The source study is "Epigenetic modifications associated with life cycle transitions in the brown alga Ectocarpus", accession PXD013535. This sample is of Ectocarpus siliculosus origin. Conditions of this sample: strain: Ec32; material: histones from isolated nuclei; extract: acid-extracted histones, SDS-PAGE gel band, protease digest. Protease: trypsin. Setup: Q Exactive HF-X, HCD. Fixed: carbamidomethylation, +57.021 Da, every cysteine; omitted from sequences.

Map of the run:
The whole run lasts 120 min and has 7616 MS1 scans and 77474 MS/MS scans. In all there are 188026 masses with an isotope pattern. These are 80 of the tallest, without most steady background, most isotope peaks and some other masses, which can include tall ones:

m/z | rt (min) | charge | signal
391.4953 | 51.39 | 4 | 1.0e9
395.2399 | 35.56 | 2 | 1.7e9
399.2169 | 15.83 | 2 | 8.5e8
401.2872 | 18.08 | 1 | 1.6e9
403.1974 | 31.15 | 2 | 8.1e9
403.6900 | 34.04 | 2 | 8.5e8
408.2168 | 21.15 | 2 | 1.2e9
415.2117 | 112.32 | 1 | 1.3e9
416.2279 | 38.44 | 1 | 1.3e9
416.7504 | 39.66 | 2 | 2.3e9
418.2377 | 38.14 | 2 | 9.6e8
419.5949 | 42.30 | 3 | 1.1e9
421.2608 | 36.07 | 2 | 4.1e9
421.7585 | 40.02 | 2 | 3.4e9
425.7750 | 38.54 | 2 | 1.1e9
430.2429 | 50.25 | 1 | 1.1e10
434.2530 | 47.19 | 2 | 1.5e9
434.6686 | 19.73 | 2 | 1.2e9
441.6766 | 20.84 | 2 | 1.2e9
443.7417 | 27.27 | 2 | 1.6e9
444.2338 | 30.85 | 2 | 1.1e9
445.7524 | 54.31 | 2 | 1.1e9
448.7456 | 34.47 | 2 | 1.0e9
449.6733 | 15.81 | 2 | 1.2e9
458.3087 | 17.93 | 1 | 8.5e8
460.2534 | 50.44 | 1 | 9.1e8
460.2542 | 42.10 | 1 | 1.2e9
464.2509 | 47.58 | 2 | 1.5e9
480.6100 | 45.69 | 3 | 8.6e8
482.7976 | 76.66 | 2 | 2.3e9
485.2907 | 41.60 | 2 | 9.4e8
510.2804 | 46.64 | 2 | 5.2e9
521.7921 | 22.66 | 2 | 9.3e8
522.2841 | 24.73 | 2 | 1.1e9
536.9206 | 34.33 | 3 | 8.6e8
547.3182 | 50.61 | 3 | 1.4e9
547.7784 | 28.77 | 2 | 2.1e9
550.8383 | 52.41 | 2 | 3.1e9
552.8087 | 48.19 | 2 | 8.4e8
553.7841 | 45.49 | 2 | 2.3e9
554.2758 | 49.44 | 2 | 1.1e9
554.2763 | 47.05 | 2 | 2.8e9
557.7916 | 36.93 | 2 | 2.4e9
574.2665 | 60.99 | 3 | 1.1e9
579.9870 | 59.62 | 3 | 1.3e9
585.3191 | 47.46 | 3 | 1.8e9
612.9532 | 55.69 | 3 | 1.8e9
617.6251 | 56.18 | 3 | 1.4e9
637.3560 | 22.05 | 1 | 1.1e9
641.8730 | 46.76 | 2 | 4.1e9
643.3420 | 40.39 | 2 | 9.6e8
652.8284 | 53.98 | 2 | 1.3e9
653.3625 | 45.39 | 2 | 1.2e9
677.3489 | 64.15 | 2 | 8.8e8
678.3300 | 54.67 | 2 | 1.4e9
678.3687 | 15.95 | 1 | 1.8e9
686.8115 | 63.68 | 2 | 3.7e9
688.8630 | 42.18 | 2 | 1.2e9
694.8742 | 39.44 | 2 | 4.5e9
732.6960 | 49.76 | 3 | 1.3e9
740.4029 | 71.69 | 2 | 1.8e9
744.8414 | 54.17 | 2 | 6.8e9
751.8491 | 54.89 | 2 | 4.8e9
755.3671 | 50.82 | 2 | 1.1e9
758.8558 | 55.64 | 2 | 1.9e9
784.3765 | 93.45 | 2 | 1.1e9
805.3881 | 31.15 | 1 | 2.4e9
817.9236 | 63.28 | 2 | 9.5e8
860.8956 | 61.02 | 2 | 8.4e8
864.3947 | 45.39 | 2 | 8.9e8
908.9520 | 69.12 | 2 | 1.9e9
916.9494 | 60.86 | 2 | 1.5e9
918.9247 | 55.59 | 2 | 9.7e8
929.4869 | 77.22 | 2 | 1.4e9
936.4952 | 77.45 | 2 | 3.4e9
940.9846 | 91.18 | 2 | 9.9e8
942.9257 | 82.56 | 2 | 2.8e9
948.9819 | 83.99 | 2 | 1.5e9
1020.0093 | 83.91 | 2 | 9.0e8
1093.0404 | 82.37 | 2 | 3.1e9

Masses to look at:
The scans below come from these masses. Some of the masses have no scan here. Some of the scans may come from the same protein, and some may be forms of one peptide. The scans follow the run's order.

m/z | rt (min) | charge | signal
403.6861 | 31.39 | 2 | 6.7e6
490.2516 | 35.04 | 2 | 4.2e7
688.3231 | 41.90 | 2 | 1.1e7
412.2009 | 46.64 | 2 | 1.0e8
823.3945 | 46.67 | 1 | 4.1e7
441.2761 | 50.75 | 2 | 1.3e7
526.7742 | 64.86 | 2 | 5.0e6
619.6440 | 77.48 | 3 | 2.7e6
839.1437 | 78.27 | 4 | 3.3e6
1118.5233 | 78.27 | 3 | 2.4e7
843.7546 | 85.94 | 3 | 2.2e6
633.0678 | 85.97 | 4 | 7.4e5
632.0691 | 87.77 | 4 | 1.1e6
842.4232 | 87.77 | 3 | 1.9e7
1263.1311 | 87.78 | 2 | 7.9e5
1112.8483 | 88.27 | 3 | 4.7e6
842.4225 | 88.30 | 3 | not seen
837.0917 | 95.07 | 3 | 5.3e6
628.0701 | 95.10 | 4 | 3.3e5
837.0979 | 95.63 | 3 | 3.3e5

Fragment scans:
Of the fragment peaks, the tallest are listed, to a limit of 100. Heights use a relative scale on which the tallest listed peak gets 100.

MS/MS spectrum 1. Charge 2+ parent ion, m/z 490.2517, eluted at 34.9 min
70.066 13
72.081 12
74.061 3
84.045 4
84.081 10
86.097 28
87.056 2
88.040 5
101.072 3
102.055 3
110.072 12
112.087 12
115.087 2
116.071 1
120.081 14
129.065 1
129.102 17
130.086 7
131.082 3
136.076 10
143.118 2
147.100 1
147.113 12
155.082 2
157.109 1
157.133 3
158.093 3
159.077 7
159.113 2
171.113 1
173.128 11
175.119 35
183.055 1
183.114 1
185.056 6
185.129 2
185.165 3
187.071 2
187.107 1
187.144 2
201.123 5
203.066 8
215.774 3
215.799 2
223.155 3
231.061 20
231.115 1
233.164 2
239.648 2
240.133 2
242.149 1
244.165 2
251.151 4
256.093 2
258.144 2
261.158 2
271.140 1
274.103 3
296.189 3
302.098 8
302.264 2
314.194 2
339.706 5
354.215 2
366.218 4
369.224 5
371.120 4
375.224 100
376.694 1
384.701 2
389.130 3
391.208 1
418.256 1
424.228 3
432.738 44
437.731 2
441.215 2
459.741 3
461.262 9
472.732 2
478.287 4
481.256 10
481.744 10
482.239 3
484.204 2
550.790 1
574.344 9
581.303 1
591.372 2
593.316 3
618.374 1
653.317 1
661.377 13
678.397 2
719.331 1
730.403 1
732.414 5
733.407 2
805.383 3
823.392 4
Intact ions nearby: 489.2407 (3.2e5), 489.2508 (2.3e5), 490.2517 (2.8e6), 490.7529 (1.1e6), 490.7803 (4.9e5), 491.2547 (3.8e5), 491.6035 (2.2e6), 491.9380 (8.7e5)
Best candidate: DDASLFRR
Probability: 99%
Peak labels:
86.097 imm(L/I)
88.040 a1
112.087 imm(R-NH3)
120.081 imm(F)
131.082 internal AS-CO
157.109 y1-H2O
158.093 y1-NH3
159.077 internal AS
173.128 internal SL-CO
175.119 y1
183.114 internal SL-H2O
187.071 internal DA
201.123 internal SL
203.066 a2
231.061 b2
233.164 internal LF-CO
261.158 internal LF
274.103 a3
296.189 y4^2
302.098 b3
314.194 y2-NH3
339.706 y5^2
366.218 y6-H2O^2
371.120 b4-H2O
375.224 y6^2
389.130 b4
424.228 y7-NH3^2
432.738 y7^2
461.262 y3-NH3
478.287 y3
484.204 b5-H2O
574.344 y4-NH3
591.372 y4
661.377 y5-NH3
678.397 y5
732.414 y6-NH3
805.383 b7

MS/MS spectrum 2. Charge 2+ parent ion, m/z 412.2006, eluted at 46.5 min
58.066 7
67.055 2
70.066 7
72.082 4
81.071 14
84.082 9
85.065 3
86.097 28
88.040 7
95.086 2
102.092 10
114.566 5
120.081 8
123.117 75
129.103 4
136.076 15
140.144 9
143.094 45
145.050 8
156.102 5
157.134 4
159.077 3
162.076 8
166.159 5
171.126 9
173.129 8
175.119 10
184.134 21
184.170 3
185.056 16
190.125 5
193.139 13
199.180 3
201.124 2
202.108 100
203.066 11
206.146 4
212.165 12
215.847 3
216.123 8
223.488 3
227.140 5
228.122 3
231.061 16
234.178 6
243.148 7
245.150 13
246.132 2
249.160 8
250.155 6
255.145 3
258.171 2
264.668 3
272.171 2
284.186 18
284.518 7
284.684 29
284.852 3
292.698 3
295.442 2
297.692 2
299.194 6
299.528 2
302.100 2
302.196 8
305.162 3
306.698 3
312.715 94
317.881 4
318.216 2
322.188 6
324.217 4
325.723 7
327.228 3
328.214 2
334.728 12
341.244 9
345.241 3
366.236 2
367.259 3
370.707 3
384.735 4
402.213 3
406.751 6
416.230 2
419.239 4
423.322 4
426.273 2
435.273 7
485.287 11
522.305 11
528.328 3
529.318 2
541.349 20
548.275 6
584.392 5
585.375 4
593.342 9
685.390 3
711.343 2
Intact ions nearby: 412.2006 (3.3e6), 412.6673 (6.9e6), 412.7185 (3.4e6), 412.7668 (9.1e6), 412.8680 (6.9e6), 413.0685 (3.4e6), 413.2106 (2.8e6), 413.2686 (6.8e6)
Relative to scan 1, the neutral mass is about 156.10 Da lighter. Shared peaks include scan 1's b2, b3 and y1. Shifted by that mass: scan 1's y3 to 322.188 (y2 here), y4 to 435.273 (y3 here), y5 to 522.305 (y4 here).
Best candidate: DDASLFR
Probability: 90%
Peak labels:
86.097 imm(L/I)
88.040 a1
120.081 imm(F)
175.119 y1
203.066 a2
231.061 b2
302.100 b3
305.162 y2-NH3
322.188 y2
435.273 y3
522.305 y4
593.342 y5

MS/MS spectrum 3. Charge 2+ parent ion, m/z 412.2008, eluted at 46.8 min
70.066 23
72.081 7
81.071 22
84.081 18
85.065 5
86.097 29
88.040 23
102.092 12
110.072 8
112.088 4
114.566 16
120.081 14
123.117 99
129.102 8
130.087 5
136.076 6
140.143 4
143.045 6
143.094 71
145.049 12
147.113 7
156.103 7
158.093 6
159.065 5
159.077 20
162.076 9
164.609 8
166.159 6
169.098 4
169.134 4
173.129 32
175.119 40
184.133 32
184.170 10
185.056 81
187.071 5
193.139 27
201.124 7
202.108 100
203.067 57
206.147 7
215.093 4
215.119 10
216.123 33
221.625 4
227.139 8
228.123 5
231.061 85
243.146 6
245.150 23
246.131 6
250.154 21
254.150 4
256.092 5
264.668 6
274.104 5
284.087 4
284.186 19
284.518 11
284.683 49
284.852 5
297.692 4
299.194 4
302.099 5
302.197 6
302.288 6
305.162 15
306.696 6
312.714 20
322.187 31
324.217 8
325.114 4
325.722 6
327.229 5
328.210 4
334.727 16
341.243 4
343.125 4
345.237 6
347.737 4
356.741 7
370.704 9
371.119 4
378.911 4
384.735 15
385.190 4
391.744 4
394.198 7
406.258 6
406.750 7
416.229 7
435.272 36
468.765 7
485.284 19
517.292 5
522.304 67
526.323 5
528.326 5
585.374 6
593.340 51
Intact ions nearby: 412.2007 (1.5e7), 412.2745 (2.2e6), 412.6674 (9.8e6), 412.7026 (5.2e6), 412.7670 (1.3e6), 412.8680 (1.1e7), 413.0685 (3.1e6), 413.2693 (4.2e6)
Same precursor as scan 2 and at about the same time. The peaks in common include that scan's b2, b3, y1, y2, y3, y4 and y5.
Best candidate: DDASLFR
Probability: 98%
Peak labels:
86.097 imm(L/I)
88.040 a1
112.088 imm(R-NH3)
120.081 imm(F)
158.093 y1-NH3
175.119 y1
203.067 a2
231.061 b2
274.104 a3
284.087 b3-H2O
302.099 b3
305.162 y2-NH3
322.187 y2
371.119 b4-H2O
435.272 y3
522.304 y4
593.340 y5

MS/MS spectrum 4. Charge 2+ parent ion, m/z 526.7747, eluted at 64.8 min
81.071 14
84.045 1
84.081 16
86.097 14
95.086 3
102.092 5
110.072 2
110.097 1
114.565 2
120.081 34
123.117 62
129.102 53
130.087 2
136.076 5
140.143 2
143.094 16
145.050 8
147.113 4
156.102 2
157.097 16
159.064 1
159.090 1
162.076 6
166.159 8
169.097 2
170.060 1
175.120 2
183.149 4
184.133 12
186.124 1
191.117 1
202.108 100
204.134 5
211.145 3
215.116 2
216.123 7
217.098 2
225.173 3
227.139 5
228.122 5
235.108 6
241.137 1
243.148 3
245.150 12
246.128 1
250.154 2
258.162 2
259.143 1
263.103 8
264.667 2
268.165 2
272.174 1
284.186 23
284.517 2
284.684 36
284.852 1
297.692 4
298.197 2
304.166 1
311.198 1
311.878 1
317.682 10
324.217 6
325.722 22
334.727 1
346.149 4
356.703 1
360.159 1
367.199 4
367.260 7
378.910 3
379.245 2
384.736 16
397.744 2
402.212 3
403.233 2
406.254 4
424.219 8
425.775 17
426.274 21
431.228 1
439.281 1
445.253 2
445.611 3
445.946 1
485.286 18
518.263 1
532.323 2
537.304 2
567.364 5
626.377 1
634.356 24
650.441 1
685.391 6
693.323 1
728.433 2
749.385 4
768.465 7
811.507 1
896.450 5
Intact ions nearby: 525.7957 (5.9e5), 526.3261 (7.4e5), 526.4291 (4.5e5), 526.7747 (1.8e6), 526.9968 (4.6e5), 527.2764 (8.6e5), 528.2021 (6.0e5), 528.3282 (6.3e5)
Best candidate: GVFDPLGYGK
Probability: 99%
Peak labels:
84.081 imm(K-NH3)
86.097 imm(L/I)
120.081 imm(F)
129.102 a2
130.087 y1-NH3
136.076 imm(Y)
147.113 y1
157.097 b2
186.124 y2-H2O
204.134 y2
268.165 internal PLG
304.166 b3
317.682 y6^2
367.199 y3
424.219 y4
431.228 internal PLGY
518.263 p-NH3^2
537.304 y5
634.356 y6
749.385 y7
896.450 y8

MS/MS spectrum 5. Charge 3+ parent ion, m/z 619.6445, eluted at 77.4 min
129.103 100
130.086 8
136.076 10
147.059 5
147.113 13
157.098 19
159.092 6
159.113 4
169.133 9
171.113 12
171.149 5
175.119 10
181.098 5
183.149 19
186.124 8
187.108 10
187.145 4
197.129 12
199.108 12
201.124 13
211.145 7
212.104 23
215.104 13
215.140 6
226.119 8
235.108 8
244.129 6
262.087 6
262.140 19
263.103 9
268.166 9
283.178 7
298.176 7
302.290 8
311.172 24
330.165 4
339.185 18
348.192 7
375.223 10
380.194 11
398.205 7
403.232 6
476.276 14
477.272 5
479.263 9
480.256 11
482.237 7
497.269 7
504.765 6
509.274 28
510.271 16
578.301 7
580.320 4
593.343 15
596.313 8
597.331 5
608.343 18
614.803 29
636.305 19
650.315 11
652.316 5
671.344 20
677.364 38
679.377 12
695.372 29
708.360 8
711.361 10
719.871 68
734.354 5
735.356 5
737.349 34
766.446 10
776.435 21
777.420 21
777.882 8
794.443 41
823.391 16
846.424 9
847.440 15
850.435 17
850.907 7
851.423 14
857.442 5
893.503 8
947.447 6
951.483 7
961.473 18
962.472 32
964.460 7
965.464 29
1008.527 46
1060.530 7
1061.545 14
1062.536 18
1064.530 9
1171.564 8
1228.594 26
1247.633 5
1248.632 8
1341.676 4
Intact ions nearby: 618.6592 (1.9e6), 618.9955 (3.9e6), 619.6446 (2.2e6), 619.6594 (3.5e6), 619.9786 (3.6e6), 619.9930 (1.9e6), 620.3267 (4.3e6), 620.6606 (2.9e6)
Relative to scan 4, the neutral mass is about 804.38 Da heavier. The peaks in common include scan 4's b2. Shifted by that mass: scan 4's y1 to 951.483 (y8 here), y2 to 1008.527 (y9 here), y3 to 1171.564 (y10 here), y4 to 1228.594 (y11 here), y5 to 1341.676 (y12 here).
Best candidate: GVFDPLGYGKDDASLFR
Probability: 99%
Peak labels:
129.103 a2
136.076 imm(Y)
157.098 b2
175.119 y1
268.166 internal PLG
348.192 internal SLF
504.765 y9^2
593.343 y5
614.803 y11^2
671.344 y12^2
708.360 y6
711.361 y13-NH3^2
719.871 y13^2
823.391 y7
850.907 y15^2
951.483 y8
1008.527 y9
1171.564 y10
1228.594 y11
1341.676 y12

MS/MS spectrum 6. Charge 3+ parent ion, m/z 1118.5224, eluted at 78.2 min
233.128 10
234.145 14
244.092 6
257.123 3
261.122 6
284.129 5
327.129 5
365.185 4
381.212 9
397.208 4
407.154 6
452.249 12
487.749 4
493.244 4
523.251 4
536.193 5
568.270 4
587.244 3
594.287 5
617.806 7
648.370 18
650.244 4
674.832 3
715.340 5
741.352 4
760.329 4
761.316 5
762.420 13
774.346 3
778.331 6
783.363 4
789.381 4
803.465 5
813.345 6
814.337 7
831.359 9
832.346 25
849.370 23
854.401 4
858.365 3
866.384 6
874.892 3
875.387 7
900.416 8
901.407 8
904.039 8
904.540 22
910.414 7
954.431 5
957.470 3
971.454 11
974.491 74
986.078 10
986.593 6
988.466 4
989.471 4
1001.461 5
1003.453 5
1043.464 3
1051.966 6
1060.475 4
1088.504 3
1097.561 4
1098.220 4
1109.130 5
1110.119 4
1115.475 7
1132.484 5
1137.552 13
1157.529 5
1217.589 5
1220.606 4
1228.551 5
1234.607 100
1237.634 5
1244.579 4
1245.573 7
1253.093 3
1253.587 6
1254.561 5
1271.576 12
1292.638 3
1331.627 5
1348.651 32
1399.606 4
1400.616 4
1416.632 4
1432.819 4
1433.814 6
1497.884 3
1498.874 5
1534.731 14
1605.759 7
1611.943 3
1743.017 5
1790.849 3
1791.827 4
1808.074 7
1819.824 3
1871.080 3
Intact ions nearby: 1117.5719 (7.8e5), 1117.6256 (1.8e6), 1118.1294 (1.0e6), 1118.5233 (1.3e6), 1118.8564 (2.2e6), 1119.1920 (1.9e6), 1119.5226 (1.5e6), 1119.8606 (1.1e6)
Best candidate: QDYENKAPGELGNFGQAWNPYPDNPVAFSK
Probability: 99%
Peak labels:
233.128 internal PY-CO
234.145 y2
244.092 b2
257.123 internal GQA
261.122 internal PY
327.129 internal PDN
381.212 y3
397.208 internal PGEL
407.154 b3
452.249 y4
487.749 y9^2
523.251 internal PDNPV
536.193 b4
568.270 internal PGELGN
587.244 internal PYPDN
594.287 internal PDNPVA
617.806 y11^2
648.370 y6
650.244 b5
674.832 y12^2
760.329 b6-H2O
761.316 b6-NH3
762.420 y7
778.331 b6
831.359 b7-H2O
832.346 b7-NH3
849.370 b7
866.384 b16-NH3^2
874.892 b16^2
875.387 b16^2 M+1
901.407 b17-H2O^2
910.414 b17^2
957.470 y9-NH3
974.491 y9
1003.453 b9
1051.966 b19-NH3^2
1060.475 b19^2
1115.475 b10-NH3
1132.484 b10
1137.552 y10
1217.589 y11-NH3
1228.551 b11-NH3
1234.607 y11
1244.579 y23-NH3^2
1245.573 b11
1253.093 y23^2
1253.587 y23^2 M+1
1331.627 y12-NH3
1348.651 y12
1399.606 b13-NH3
1400.616 b13-NH3 M+1
1416.632 b13
1534.731 y13
1605.759 y14
1790.849 y16
1791.827 a17
1819.824 b17

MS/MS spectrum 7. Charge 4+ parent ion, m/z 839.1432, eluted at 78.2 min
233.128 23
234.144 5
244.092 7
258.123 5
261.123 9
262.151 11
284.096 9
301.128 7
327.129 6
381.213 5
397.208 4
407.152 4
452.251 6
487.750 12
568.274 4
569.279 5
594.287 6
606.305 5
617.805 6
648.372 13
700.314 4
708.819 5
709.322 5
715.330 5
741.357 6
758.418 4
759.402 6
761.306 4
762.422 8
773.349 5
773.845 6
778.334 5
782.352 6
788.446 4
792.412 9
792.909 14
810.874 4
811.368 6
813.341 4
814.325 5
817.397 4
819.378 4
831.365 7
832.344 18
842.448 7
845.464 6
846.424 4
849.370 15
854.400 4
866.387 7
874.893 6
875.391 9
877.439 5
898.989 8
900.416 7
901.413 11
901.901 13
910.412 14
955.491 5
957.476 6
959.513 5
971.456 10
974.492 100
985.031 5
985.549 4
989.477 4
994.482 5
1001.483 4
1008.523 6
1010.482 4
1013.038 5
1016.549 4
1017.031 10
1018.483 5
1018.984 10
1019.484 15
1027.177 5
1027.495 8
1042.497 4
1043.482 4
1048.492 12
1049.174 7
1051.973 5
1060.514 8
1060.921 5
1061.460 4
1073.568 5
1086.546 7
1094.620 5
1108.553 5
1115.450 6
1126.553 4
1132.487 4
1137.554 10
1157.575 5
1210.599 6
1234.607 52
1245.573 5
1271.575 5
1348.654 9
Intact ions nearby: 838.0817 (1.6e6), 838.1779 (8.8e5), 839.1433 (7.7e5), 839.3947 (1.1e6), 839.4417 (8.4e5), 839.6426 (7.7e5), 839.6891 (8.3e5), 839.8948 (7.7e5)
Same neutral mass as scan 6, at another charge and at about the same time. Recurring here: scan 6's y6, y7, y9, y9^2, y10, y11, y11^2 and y12.
Best candidate: QDYENKAPGELGNFGQAWNPYPDNPVAFSK
Probability: 99%
Peak labels:
233.128 internal PY-CO
234.144 y2
244.092 b2
258.123 internal AW
261.123 internal PY
301.128 internal WN
327.129 internal PDN
381.213 y3
397.208 internal PGEL
407.152 b3
452.251 y4
487.750 y9^2
568.274 internal PGELGN
569.279 y10^2
594.287 internal PDNPVA
617.805 y11^2
648.372 y6
700.314 b13-NH3^2
708.819 b13^2
709.322 b13^2 M+1
761.306 b6-NH3
762.422 y7
773.349 b14-H2O^2
773.845 b14-NH3^2
778.334 b6
782.352 b14^2
810.874 b15^2
831.365 b7-H2O
832.344 b7-NH3
849.370 b7
866.387 b16-NH3^2
874.893 b16^2
875.391 b16^2 M+1
877.439 y8
901.413 b17-H2O^2
901.901 b17-NH3^2
910.412 b17^2
957.476 y9-NH3
974.492 y9
1051.973 b19-NH3^2
1115.450 b10-NH3
1132.487 b10
1137.554 y10
1234.607 y11
1245.573 b11
1348.654 y12

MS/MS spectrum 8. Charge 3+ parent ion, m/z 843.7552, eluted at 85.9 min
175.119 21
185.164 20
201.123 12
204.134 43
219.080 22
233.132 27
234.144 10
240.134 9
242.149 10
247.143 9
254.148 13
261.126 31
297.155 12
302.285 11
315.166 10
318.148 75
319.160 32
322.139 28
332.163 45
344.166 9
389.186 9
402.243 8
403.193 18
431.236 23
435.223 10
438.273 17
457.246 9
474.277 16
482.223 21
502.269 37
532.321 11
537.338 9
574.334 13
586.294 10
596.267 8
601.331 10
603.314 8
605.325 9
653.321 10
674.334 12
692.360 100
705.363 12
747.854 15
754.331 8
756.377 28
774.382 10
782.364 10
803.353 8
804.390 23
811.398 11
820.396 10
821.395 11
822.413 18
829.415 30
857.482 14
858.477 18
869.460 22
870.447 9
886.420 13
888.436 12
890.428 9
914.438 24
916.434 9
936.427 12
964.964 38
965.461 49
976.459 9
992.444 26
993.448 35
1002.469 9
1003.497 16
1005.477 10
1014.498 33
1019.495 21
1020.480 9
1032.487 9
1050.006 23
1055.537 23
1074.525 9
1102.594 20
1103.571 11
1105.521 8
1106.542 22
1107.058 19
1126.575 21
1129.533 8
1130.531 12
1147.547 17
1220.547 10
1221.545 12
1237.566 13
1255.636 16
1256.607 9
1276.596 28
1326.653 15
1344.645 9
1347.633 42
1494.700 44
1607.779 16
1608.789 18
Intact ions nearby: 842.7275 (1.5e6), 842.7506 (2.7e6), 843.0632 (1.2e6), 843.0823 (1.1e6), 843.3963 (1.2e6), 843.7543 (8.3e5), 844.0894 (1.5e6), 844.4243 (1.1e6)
Best candidate: VAM[Oxidation]LAVTGYLFAEQW[Trp->Kynurenin]HPLYDGK
Probability: 90%
Peak labels:
201.123 internal VT
204.134 y2
219.080 internal AM[Oxidation]
233.132 internal M[Oxidation]L-CO
254.148 b3-CH4SO
261.126 internal M[Oxidation]L
318.148 b3
319.160 y3
322.139 internal TGY
332.163 internal AM[Oxidation]L
431.236 b4
435.223 internal TGYL
438.273 b5-CH4SO
474.277 a5
482.223 y4
502.269 b5
537.338 b6-CH4SO
601.331 b6
692.360 y6
747.854 y12^2
804.390 y13^2
811.398 y7-H2O
829.415 y7
914.438 y15^2
964.964 y16^2
965.461 y16^2 M+1
1002.469 y8-NH3
1005.477 y17-H2O^2
1014.498 y17^2
1019.495 y8
1050.006 y18^2
1106.542 y19^2
1129.533 y9-H2O
1130.531 y9-NH3
1147.547 y9
1276.596 y10
1347.633 y11
1494.700 y12
1607.779 y13
1608.789 y13 M+1

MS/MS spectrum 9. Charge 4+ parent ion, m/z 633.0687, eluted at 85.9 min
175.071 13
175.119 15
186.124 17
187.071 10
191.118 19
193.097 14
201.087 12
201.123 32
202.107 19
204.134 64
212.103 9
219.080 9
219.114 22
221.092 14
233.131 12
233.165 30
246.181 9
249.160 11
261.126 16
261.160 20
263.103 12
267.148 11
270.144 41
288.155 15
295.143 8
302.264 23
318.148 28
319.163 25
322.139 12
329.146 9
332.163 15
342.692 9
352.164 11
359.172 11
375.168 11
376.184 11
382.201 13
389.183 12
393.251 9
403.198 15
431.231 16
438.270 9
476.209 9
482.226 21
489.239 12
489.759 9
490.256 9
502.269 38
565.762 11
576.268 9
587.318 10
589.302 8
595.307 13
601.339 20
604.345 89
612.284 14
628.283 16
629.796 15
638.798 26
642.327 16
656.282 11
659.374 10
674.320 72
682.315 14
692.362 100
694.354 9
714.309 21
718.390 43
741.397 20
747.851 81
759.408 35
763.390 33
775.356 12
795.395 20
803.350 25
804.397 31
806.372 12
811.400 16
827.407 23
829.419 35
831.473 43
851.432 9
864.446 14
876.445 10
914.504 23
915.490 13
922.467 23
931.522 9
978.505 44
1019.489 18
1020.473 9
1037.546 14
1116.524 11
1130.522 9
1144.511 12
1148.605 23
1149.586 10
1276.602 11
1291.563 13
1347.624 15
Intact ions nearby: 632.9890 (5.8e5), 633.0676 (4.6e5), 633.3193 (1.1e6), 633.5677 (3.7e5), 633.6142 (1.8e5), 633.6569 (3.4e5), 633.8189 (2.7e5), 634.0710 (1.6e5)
Same neutral mass as scan 8, at another charge and at about the same time. Shared peaks include that scan's y4, y6, y7, y8, y10, y11, y12^2 and y13^2.
Best candidate: VAM[Oxidation]LAVTGYLFAEQW[Trp->Kynurenin]HPLYDGK
Probability: 90%
Peak labels:
186.124 y2-H2O
204.134 y2
318.148 b3
319.163 y3
322.139 internal TGY
329.146 internal AEQ
332.163 internal AM[Oxidation]L
403.198 internal AM[Oxidation]LA
431.231 b4
438.270 b5-CH4SO
482.226 y4
502.269 b5
565.762 y9-NH3^2
595.307 y5
601.339 b6
629.796 y10-H2O^2
638.798 y10^2
674.320 y11^2
692.362 y6
741.397 b8-H2O
747.851 y12^2
759.408 b8
795.395 y13-H2O^2
804.397 y13^2
811.400 y7-H2O
829.419 y7
922.467 b9
1019.489 y8
1130.522 y9-NH3
1276.602 y10
1347.624 y11

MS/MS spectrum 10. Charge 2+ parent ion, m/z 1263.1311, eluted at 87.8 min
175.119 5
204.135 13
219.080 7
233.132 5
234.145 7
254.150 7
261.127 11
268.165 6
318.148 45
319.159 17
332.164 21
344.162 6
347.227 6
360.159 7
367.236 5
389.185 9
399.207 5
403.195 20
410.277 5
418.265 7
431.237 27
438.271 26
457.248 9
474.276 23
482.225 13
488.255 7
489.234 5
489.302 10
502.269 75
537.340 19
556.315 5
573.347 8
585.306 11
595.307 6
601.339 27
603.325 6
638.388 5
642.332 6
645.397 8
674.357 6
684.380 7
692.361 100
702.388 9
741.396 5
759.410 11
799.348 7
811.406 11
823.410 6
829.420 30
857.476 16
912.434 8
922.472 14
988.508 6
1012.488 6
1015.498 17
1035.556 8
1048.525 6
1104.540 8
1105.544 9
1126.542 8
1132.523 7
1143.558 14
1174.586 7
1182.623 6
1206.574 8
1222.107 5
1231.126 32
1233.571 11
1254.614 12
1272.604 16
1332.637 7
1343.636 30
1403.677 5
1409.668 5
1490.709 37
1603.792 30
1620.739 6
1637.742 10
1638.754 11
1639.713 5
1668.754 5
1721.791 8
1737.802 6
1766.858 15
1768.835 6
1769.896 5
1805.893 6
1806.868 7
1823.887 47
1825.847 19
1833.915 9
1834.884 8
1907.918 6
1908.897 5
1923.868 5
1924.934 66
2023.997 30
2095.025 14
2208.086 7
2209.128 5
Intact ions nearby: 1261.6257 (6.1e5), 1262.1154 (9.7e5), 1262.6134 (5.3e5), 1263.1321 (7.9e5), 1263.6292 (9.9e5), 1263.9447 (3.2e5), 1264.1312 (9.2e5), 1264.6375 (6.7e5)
Against scan 8, this peptide measures about 4.00 Da lighter. Recurring here: that scan's b4, b5, b6, y2, y3, y4, y6 and y7. Shifted by that mass: that scan's y8 to 1015.498, y9 to 1143.558, y10 to 1272.604, y11 to 1343.636, y12 to 1490.709.
Best candidate: VAM[Oxidation]LAVTGYLFAEQWHPLYDGK
Probability: 99%
Peak labels:
204.135 y2
219.080 internal AM[Oxidation]
233.132 internal M[Oxidation]L-CO
254.150 b3-CH4SO
261.127 internal M[Oxidation]L
318.148 b3
319.159 y3
332.164 internal AM[Oxidation]L
367.236 b4-CH4SO
431.237 b4
438.271 b5-CH4SO
474.276 a5
482.225 y4
489.234 internal PLYD
502.269 b5
537.340 b6-CH4SO
573.347 a6
595.307 y5
601.339 b6
638.388 b7-CH4SO
674.357 y6-H2O
684.380 b7-H2O
692.361 y6
702.388 b7
741.396 b8-H2O
759.410 b8
811.406 y7-H2O
829.420 y7
912.434 y15^2
922.472 b9
1012.488 y17^2
1015.498 y8
1035.556 b10
1126.542 y9-NH3
1143.558 y9
1182.623 b11
1231.126 p-CH4SO^2
1254.614 p-NH3^2
1272.604 y10
1343.636 y11
1490.709 y12
1603.792 y13
1766.858 y14
1769.896 b16-CH4SO
1805.893 a16
1806.868 y15-NH3
1823.887 y15
1833.915 b16
1907.918 y16-NH3
1924.934 y16
2023.997 y17
2095.025 y18
2208.086 y19

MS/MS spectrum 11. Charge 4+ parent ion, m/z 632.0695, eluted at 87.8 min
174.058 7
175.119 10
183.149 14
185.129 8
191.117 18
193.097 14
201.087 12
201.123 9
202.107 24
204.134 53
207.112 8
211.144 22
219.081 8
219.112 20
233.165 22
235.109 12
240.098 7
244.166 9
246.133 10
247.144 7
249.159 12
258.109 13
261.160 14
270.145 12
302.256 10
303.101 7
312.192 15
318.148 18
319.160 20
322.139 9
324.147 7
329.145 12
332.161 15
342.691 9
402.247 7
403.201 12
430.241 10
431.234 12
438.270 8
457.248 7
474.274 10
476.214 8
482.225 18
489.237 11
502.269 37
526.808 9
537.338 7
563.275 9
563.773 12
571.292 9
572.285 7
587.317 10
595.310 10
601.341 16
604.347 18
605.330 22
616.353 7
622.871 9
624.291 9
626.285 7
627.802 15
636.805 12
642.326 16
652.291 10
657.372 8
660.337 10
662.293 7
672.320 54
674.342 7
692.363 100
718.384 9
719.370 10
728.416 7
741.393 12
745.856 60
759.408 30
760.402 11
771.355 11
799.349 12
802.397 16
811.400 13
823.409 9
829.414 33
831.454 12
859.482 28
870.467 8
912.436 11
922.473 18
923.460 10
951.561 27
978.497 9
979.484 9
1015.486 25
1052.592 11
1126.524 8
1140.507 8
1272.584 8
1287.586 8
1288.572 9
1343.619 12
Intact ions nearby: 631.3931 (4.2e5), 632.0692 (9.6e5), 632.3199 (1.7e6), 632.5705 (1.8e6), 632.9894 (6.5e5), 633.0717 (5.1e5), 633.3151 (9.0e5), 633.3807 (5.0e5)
The same neutral mass as scan 10, in a different charge state and at about the same time. Recurring here: that scan's y4, y5, y6, y7, y8, y10, y11 and y15^2.
Best candidate: VAM[Oxidation]LAVTGYLFAEQWHPLYDGK
Probability: 99%
Peak labels:
183.149 internal PL-CO
185.129 internal LA
191.117 internal FA-CO
201.087 internal AE
201.123 internal VT
204.134 y2
211.144 internal PL
219.081 internal AM[Oxidation]
219.112 internal FA
233.165 internal LF-CO
240.098 internal EQ-H2O
258.109 internal EQ
261.160 internal LF
318.148 b3
319.160 y3
322.139 internal TGY
324.147 internal WH
329.145 internal AEQ
332.161 internal AM[Oxidation]L
403.201 internal AM[Oxidation]LA
431.234 b4
438.270 b5-CH4SO
474.274 a5
476.214 internal FAEQ
482.225 y4
489.237 internal PLYD
502.269 b5
537.338 b6-CH4SO
563.275 y9-H2O^2
563.773 y9-NH3^2
572.285 y9^2
595.310 y5
601.341 b6
627.802 p-NH3^4
636.805 y10^2
672.320 y11^2
674.342 y6-H2O
692.363 y6
741.393 b8-H2O
745.856 y12^2
759.408 b8
802.397 y13^2
811.400 y7-H2O
829.414 y7
912.436 y15^2
922.473 b9
1015.486 y8
1126.524 y9-NH3
1272.584 y10
1343.619 y11

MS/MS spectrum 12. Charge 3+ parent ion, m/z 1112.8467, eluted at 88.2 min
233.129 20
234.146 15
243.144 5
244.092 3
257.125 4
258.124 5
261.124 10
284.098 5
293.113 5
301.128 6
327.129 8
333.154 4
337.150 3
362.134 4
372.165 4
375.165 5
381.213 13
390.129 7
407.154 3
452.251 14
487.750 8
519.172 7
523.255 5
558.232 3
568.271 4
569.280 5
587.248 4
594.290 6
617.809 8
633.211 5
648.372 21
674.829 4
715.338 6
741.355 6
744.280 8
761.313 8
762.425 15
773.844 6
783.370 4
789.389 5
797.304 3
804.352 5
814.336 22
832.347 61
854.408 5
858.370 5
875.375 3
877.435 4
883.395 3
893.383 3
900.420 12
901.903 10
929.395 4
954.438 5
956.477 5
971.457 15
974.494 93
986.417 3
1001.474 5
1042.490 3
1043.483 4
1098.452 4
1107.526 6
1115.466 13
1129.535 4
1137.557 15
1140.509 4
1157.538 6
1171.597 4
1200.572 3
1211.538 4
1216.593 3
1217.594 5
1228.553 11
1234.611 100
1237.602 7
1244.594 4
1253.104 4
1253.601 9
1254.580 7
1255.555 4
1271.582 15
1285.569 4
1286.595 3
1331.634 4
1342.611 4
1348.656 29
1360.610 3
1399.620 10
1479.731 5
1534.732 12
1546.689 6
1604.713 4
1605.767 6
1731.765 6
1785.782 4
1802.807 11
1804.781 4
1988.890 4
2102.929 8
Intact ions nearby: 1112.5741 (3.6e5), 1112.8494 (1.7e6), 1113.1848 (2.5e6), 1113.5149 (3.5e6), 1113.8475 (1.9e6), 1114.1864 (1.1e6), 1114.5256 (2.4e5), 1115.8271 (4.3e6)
Compared with scan 7, the neutral mass is about 17.03 Da lighter. Recurring here: scan 7's y8, y9, y9^2, y10, y10^2, y11, y11^2 and y12. Shifted by that mass: scan 7's b3 to 390.129, b6 to 761.313, b7 to 832.347, b10 to 1115.466, b11 to 1228.553.
Best candidate: [Gln->pyro-Glu]-QDYENKAPGELGNFGQAWNPYPDNPVAFSK
Probability: 99%
Peak labels:
233.129 internal PY-CO
234.146 y2
243.144 internal NK
244.092 internal EN
257.125 internal GQA
258.124 internal AW
261.124 internal PY
293.113 internal YE
301.128 internal WN
327.129 internal PDN
333.154 internal FGQ
362.134 a3
372.165 internal AWN
375.165 internal NPY
381.213 y3
390.129 b3
407.154 internal YEN
452.251 y4
487.750 y9^2
519.172 b4
523.255 internal PDNPV
558.232 b10^2
568.271 internal PGELGN
569.280 y10^2
587.248 internal PYPDN
594.290 internal PDNPVA
617.809 y11^2
633.211 b5
648.372 y6
674.829 y12^2
744.280 b6-NH3
761.313 b6
762.425 y7
773.844 b14^2
804.352 a7
814.336 b7-H2O
832.347 b7
877.435 y8
893.383 b17-NH3^2
901.903 b17^2
929.395 b8
956.477 y9-H2O
974.494 y9
986.417 b9
1098.452 b10-NH3
1115.466 b10
1137.557 y10
1211.538 b11-NH3
1216.593 y11-H2O
1217.594 y11-NH3
1228.553 b11
1234.611 y11
1244.594 y23-NH3^2
1253.104 y23^2
1253.601 y23^2 M+1
1285.569 b12
1331.634 y12-NH3
1348.656 y12
1399.620 b13
1534.732 y13
1546.689 b14
1604.713 y29-NH3^2
1605.767 y14
1731.765 b16
1785.782 b17-NH3
1802.807 b17
1988.890 b18
2102.929 b19

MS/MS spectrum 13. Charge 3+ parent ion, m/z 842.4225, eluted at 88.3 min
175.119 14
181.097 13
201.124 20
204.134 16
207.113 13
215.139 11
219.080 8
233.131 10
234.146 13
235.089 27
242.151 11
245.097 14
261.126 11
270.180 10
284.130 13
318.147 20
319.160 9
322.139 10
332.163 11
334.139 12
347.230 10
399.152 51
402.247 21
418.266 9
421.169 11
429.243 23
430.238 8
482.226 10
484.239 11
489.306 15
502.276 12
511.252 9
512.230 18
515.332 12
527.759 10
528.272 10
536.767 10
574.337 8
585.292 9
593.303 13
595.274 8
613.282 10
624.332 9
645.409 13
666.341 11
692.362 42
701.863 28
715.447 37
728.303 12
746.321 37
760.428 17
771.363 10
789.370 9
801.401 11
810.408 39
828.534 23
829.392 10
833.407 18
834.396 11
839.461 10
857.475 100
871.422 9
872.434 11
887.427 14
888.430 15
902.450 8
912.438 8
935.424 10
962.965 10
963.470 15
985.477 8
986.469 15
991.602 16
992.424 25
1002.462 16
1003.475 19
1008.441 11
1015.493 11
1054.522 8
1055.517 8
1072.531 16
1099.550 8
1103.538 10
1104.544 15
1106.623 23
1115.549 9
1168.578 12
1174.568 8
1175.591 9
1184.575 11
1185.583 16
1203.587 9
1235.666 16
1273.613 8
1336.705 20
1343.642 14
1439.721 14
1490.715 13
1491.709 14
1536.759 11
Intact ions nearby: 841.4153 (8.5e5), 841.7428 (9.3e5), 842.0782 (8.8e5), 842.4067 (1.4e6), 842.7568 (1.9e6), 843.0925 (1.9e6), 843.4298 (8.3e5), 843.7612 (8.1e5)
Same neutral mass as scan 10, in a different charge state. The peaks in common include that scan's y2, y3, y4, y6, y8, y11, y12 and y15^2.
Best candidate: VAM[Oxidation]LAVTGYLFAEQWHPLYDGK
Probability: 90%
Peak labels:
204.134 y2
318.147 b3
319.160 y3
482.226 y4
502.276 b5
692.362 y6
912.438 y15^2
962.965 y16^2
963.470 y16^2 M+1
1003.475 y17-H2O^2
1015.493 y8
1104.544 y19^2
1235.666 b12-H2O
1343.642 y11
1490.715 y12
1491.709 y12 M+1

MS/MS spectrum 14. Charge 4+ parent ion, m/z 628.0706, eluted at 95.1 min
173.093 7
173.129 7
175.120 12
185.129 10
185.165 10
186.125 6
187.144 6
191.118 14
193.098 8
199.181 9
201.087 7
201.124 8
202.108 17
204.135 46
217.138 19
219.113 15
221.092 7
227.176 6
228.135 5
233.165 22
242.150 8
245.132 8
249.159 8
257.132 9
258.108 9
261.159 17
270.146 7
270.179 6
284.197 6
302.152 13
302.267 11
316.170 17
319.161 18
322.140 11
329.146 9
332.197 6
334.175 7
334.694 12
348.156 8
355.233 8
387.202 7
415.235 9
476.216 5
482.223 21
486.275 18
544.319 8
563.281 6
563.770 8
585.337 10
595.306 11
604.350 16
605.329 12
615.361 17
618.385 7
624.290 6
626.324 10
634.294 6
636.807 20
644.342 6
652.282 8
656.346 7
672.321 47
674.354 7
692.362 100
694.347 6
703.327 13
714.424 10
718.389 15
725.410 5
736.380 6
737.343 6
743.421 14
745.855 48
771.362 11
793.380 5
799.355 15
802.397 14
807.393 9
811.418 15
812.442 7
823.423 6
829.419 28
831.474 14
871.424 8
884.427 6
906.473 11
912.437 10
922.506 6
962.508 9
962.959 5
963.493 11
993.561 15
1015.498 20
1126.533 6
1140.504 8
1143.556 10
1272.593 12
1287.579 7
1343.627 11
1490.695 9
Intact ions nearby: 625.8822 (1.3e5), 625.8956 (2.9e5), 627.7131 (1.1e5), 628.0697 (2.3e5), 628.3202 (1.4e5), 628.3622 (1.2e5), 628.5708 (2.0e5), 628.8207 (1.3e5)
Against scan 13, this peptide measures about 15.99 Da lighter. Recurring here: scan 13's y3, y4, y6, y8, y11, y12, y15^2 and y16^2. Shifted by that mass: scan 13's b3 to 302.152, b5 to 486.275.
Best candidate: VAMLAVTGYLFAEQWHPLYDGK
Probability: 99%
Peak labels:
173.093 internal AE-CO
173.129 internal VT-CO
185.129 internal LA
186.125 y2-H2O
191.118 internal FA-CO
193.098 internal GY-CO
201.087 internal AE
201.124 internal VT
204.135 y2
217.138 internal ML-CO
219.113 internal FA
221.092 internal GY
233.165 internal LF-CO
245.132 internal ML
258.108 internal EQ
261.159 internal LF
284.197 internal LAV
302.152 b3
316.170 internal AML
319.161 y3
322.140 internal TGY
329.146 internal AEQ
332.197 internal LFA
334.175 internal GYL
348.156 internal FAE
415.235 b4
476.216 internal FAEQ
482.223 y4
486.275 b5
563.281 y9-H2O^2
563.770 y9-NH3^2
585.337 b6
595.306 y5
636.807 y10^2
672.321 y11^2
674.354 y6-H2O
692.362 y6
725.410 b8-H2O
737.343 y12-NH3^2
743.421 b8
745.855 y12^2
793.380 y13-H2O^2
802.397 y13^2
811.418 y7-H2O
829.419 y7
906.473 b9
912.437 y15^2
962.959 y16^2
1015.498 y8
1126.533 y9-NH3
1143.556 y9
1272.593 y10
1343.627 y11
1490.695 y12

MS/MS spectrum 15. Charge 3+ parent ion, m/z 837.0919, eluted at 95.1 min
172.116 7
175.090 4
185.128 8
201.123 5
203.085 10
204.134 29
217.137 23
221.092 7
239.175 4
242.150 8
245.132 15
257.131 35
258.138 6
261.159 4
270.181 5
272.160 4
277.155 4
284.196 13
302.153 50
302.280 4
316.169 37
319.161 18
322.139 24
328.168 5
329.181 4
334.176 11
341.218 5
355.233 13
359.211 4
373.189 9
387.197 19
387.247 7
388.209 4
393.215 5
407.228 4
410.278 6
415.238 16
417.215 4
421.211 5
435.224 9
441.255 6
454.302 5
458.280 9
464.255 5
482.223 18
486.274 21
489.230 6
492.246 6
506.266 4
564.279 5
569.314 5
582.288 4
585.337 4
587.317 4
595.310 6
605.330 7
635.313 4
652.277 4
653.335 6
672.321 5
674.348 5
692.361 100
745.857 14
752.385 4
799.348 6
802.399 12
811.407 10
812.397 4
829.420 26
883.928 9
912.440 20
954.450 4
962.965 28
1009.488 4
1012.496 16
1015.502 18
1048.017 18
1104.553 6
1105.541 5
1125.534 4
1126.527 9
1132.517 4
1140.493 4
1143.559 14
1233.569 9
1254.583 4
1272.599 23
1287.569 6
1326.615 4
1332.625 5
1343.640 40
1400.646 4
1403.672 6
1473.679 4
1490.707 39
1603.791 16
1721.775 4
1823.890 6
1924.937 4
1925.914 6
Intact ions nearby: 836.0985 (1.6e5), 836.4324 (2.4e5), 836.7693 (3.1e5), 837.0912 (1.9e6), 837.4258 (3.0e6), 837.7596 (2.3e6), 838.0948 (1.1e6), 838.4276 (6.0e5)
The same neutral mass as scan 14, in a different charge state and at about the same time. The peaks in common include scan 14's y10, y11, y11^2, y12, y12^2, y13^2, y15^2 and y16^2.
Best candidate: VAMLAVTGYLFAEQWHPLYDGK
Probability: 99%
Peak labels:
175.090 internal AM-CO
185.128 internal LA
201.123 internal VT
203.085 internal AM
204.134 y2
217.137 internal ML-CO
221.092 internal GY
245.132 internal ML
261.159 internal LF
272.160 internal AVT
277.155 internal YL
284.196 internal LAV
302.153 b3
316.169 internal AML
319.161 y3
322.139 internal TGY
329.181 internal AVTG
334.176 internal GYL
415.238 b4
421.211 internal VTGY
435.224 internal TGYL
458.280 a5
482.223 y4
486.274 b5
585.337 b6
595.310 y5
672.321 y11^2
674.348 y6-H2O
692.361 y6
745.857 y12^2
802.399 y13^2
811.407 y7-H2O
812.397 y7-NH3
829.420 y7
883.928 y14^2
912.440 y15^2
954.450 y16-NH3^2
962.965 y16^2
1012.496 y17^2
1015.502 y8
1048.017 y18^2
1104.553 y19^2
1126.527 y9-NH3
1143.559 y9
1254.583 y10-H2O
1272.599 y10
1326.615 y11-NH3
1343.640 y11
1473.679 y12-NH3
1490.707 y12
1603.791 y13
1823.890 y15
1924.937 y16

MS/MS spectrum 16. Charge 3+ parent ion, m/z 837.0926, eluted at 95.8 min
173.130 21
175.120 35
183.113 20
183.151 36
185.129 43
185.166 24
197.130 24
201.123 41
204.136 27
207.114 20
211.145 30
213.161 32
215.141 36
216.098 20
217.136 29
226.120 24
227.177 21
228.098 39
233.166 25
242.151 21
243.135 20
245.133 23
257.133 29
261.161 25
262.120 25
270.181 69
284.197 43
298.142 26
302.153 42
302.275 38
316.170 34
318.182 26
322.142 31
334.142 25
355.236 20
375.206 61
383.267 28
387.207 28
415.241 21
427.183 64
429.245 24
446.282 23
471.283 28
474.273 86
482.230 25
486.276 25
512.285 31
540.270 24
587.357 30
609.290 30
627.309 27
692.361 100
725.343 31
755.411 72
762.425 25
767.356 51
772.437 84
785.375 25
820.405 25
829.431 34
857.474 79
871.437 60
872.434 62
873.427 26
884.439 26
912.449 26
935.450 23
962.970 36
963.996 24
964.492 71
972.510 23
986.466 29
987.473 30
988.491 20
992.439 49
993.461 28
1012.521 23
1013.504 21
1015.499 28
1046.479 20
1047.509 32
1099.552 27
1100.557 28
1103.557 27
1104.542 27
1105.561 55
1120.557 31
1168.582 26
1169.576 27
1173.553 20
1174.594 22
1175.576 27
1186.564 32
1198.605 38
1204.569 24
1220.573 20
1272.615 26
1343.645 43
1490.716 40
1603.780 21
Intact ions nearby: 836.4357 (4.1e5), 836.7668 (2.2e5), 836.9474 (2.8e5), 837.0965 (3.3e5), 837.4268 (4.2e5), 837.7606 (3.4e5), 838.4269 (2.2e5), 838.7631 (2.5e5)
Same precursor as scan 15. Recurring here: scan 15's y8, y10, y11, y12, y13, y15^2, y16^2 and y19^2.
Best candidate: VAMLAVTGYLFAEQWHPLYDGK
Probability: 99%
Peak labels:
204.136 y2
302.153 b3
415.241 b4
482.230 y4
486.276 b5
692.361 y6
829.431 y7
912.449 y15^2
962.970 y16^2
1012.521 y17^2
1015.499 y8
1104.542 y19^2
1173.553 b21-NH3^2
1272.615 y10
1343.645 y11
1490.716 y12
1603.780 y13

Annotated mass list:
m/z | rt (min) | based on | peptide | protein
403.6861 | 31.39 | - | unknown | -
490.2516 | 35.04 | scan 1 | DDASLFRR | LHCP29
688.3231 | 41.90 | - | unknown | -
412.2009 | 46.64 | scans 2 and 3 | DDASLFR | LHCP29
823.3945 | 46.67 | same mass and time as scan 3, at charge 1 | DDASLFR | LHCP29
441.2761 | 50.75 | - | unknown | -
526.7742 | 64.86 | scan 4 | GVFDPLGYGK | LHCP29
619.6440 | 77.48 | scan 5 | GVFDPLGYGKDDASLFR | LHCP29
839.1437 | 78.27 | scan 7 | QDYENKAPGELGNFGQAWNPYPDNPVAFSK | LHCP29
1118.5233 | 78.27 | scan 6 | QDYENKAPGELGNFGQAWNPYPDNPVAFSK | LHCP29
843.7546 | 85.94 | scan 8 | VAM[Oxidation]LAVTGYLFAEQW[Trp->Kynurenin]HPLYDGK | LHCP29
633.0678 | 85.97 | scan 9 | VAM[Oxidation]LAVTGYLFAEQW[Trp->Kynurenin]HPLYDGK | LHCP29
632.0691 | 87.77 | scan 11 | VAM[Oxidation]LAVTGYLFAEQWHPLYDGK | LHCP29
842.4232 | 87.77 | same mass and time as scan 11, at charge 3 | VAM[Oxidation]LAVTGYLFAEQWHPLYDGK | LHCP29
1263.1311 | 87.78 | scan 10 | VAM[Oxidation]LAVTGYLFAEQWHPLYDGK | LHCP29
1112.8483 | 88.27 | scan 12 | [Gln->pyro-Glu]-QDYENKAPGELGNFGQAWNPYPDNPVAFSK | LHCP29
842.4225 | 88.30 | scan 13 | VAM[Oxidation]LAVTGYLFAEQWHPLYDGK | LHCP29
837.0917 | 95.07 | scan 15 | VAMLAVTGYLFAEQWHPLYDGK | LHCP29
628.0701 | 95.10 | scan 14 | VAMLAVTGYLFAEQWHPLYDGK | LHCP29
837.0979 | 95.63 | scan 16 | VAMLAVTGYLFAEQWHPLYDGK | LHCP29

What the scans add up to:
- Scans 1, 2, 3, 4, 5, 6, 7, 8, 9, 10, 11, 12, 13, 14, 15 and 16: 6 peptides of Light harvesting complex protein (LHCP29, D7FPU8). These scans cover residues 57-74, 84-105 and 138-167 of its 216 residues.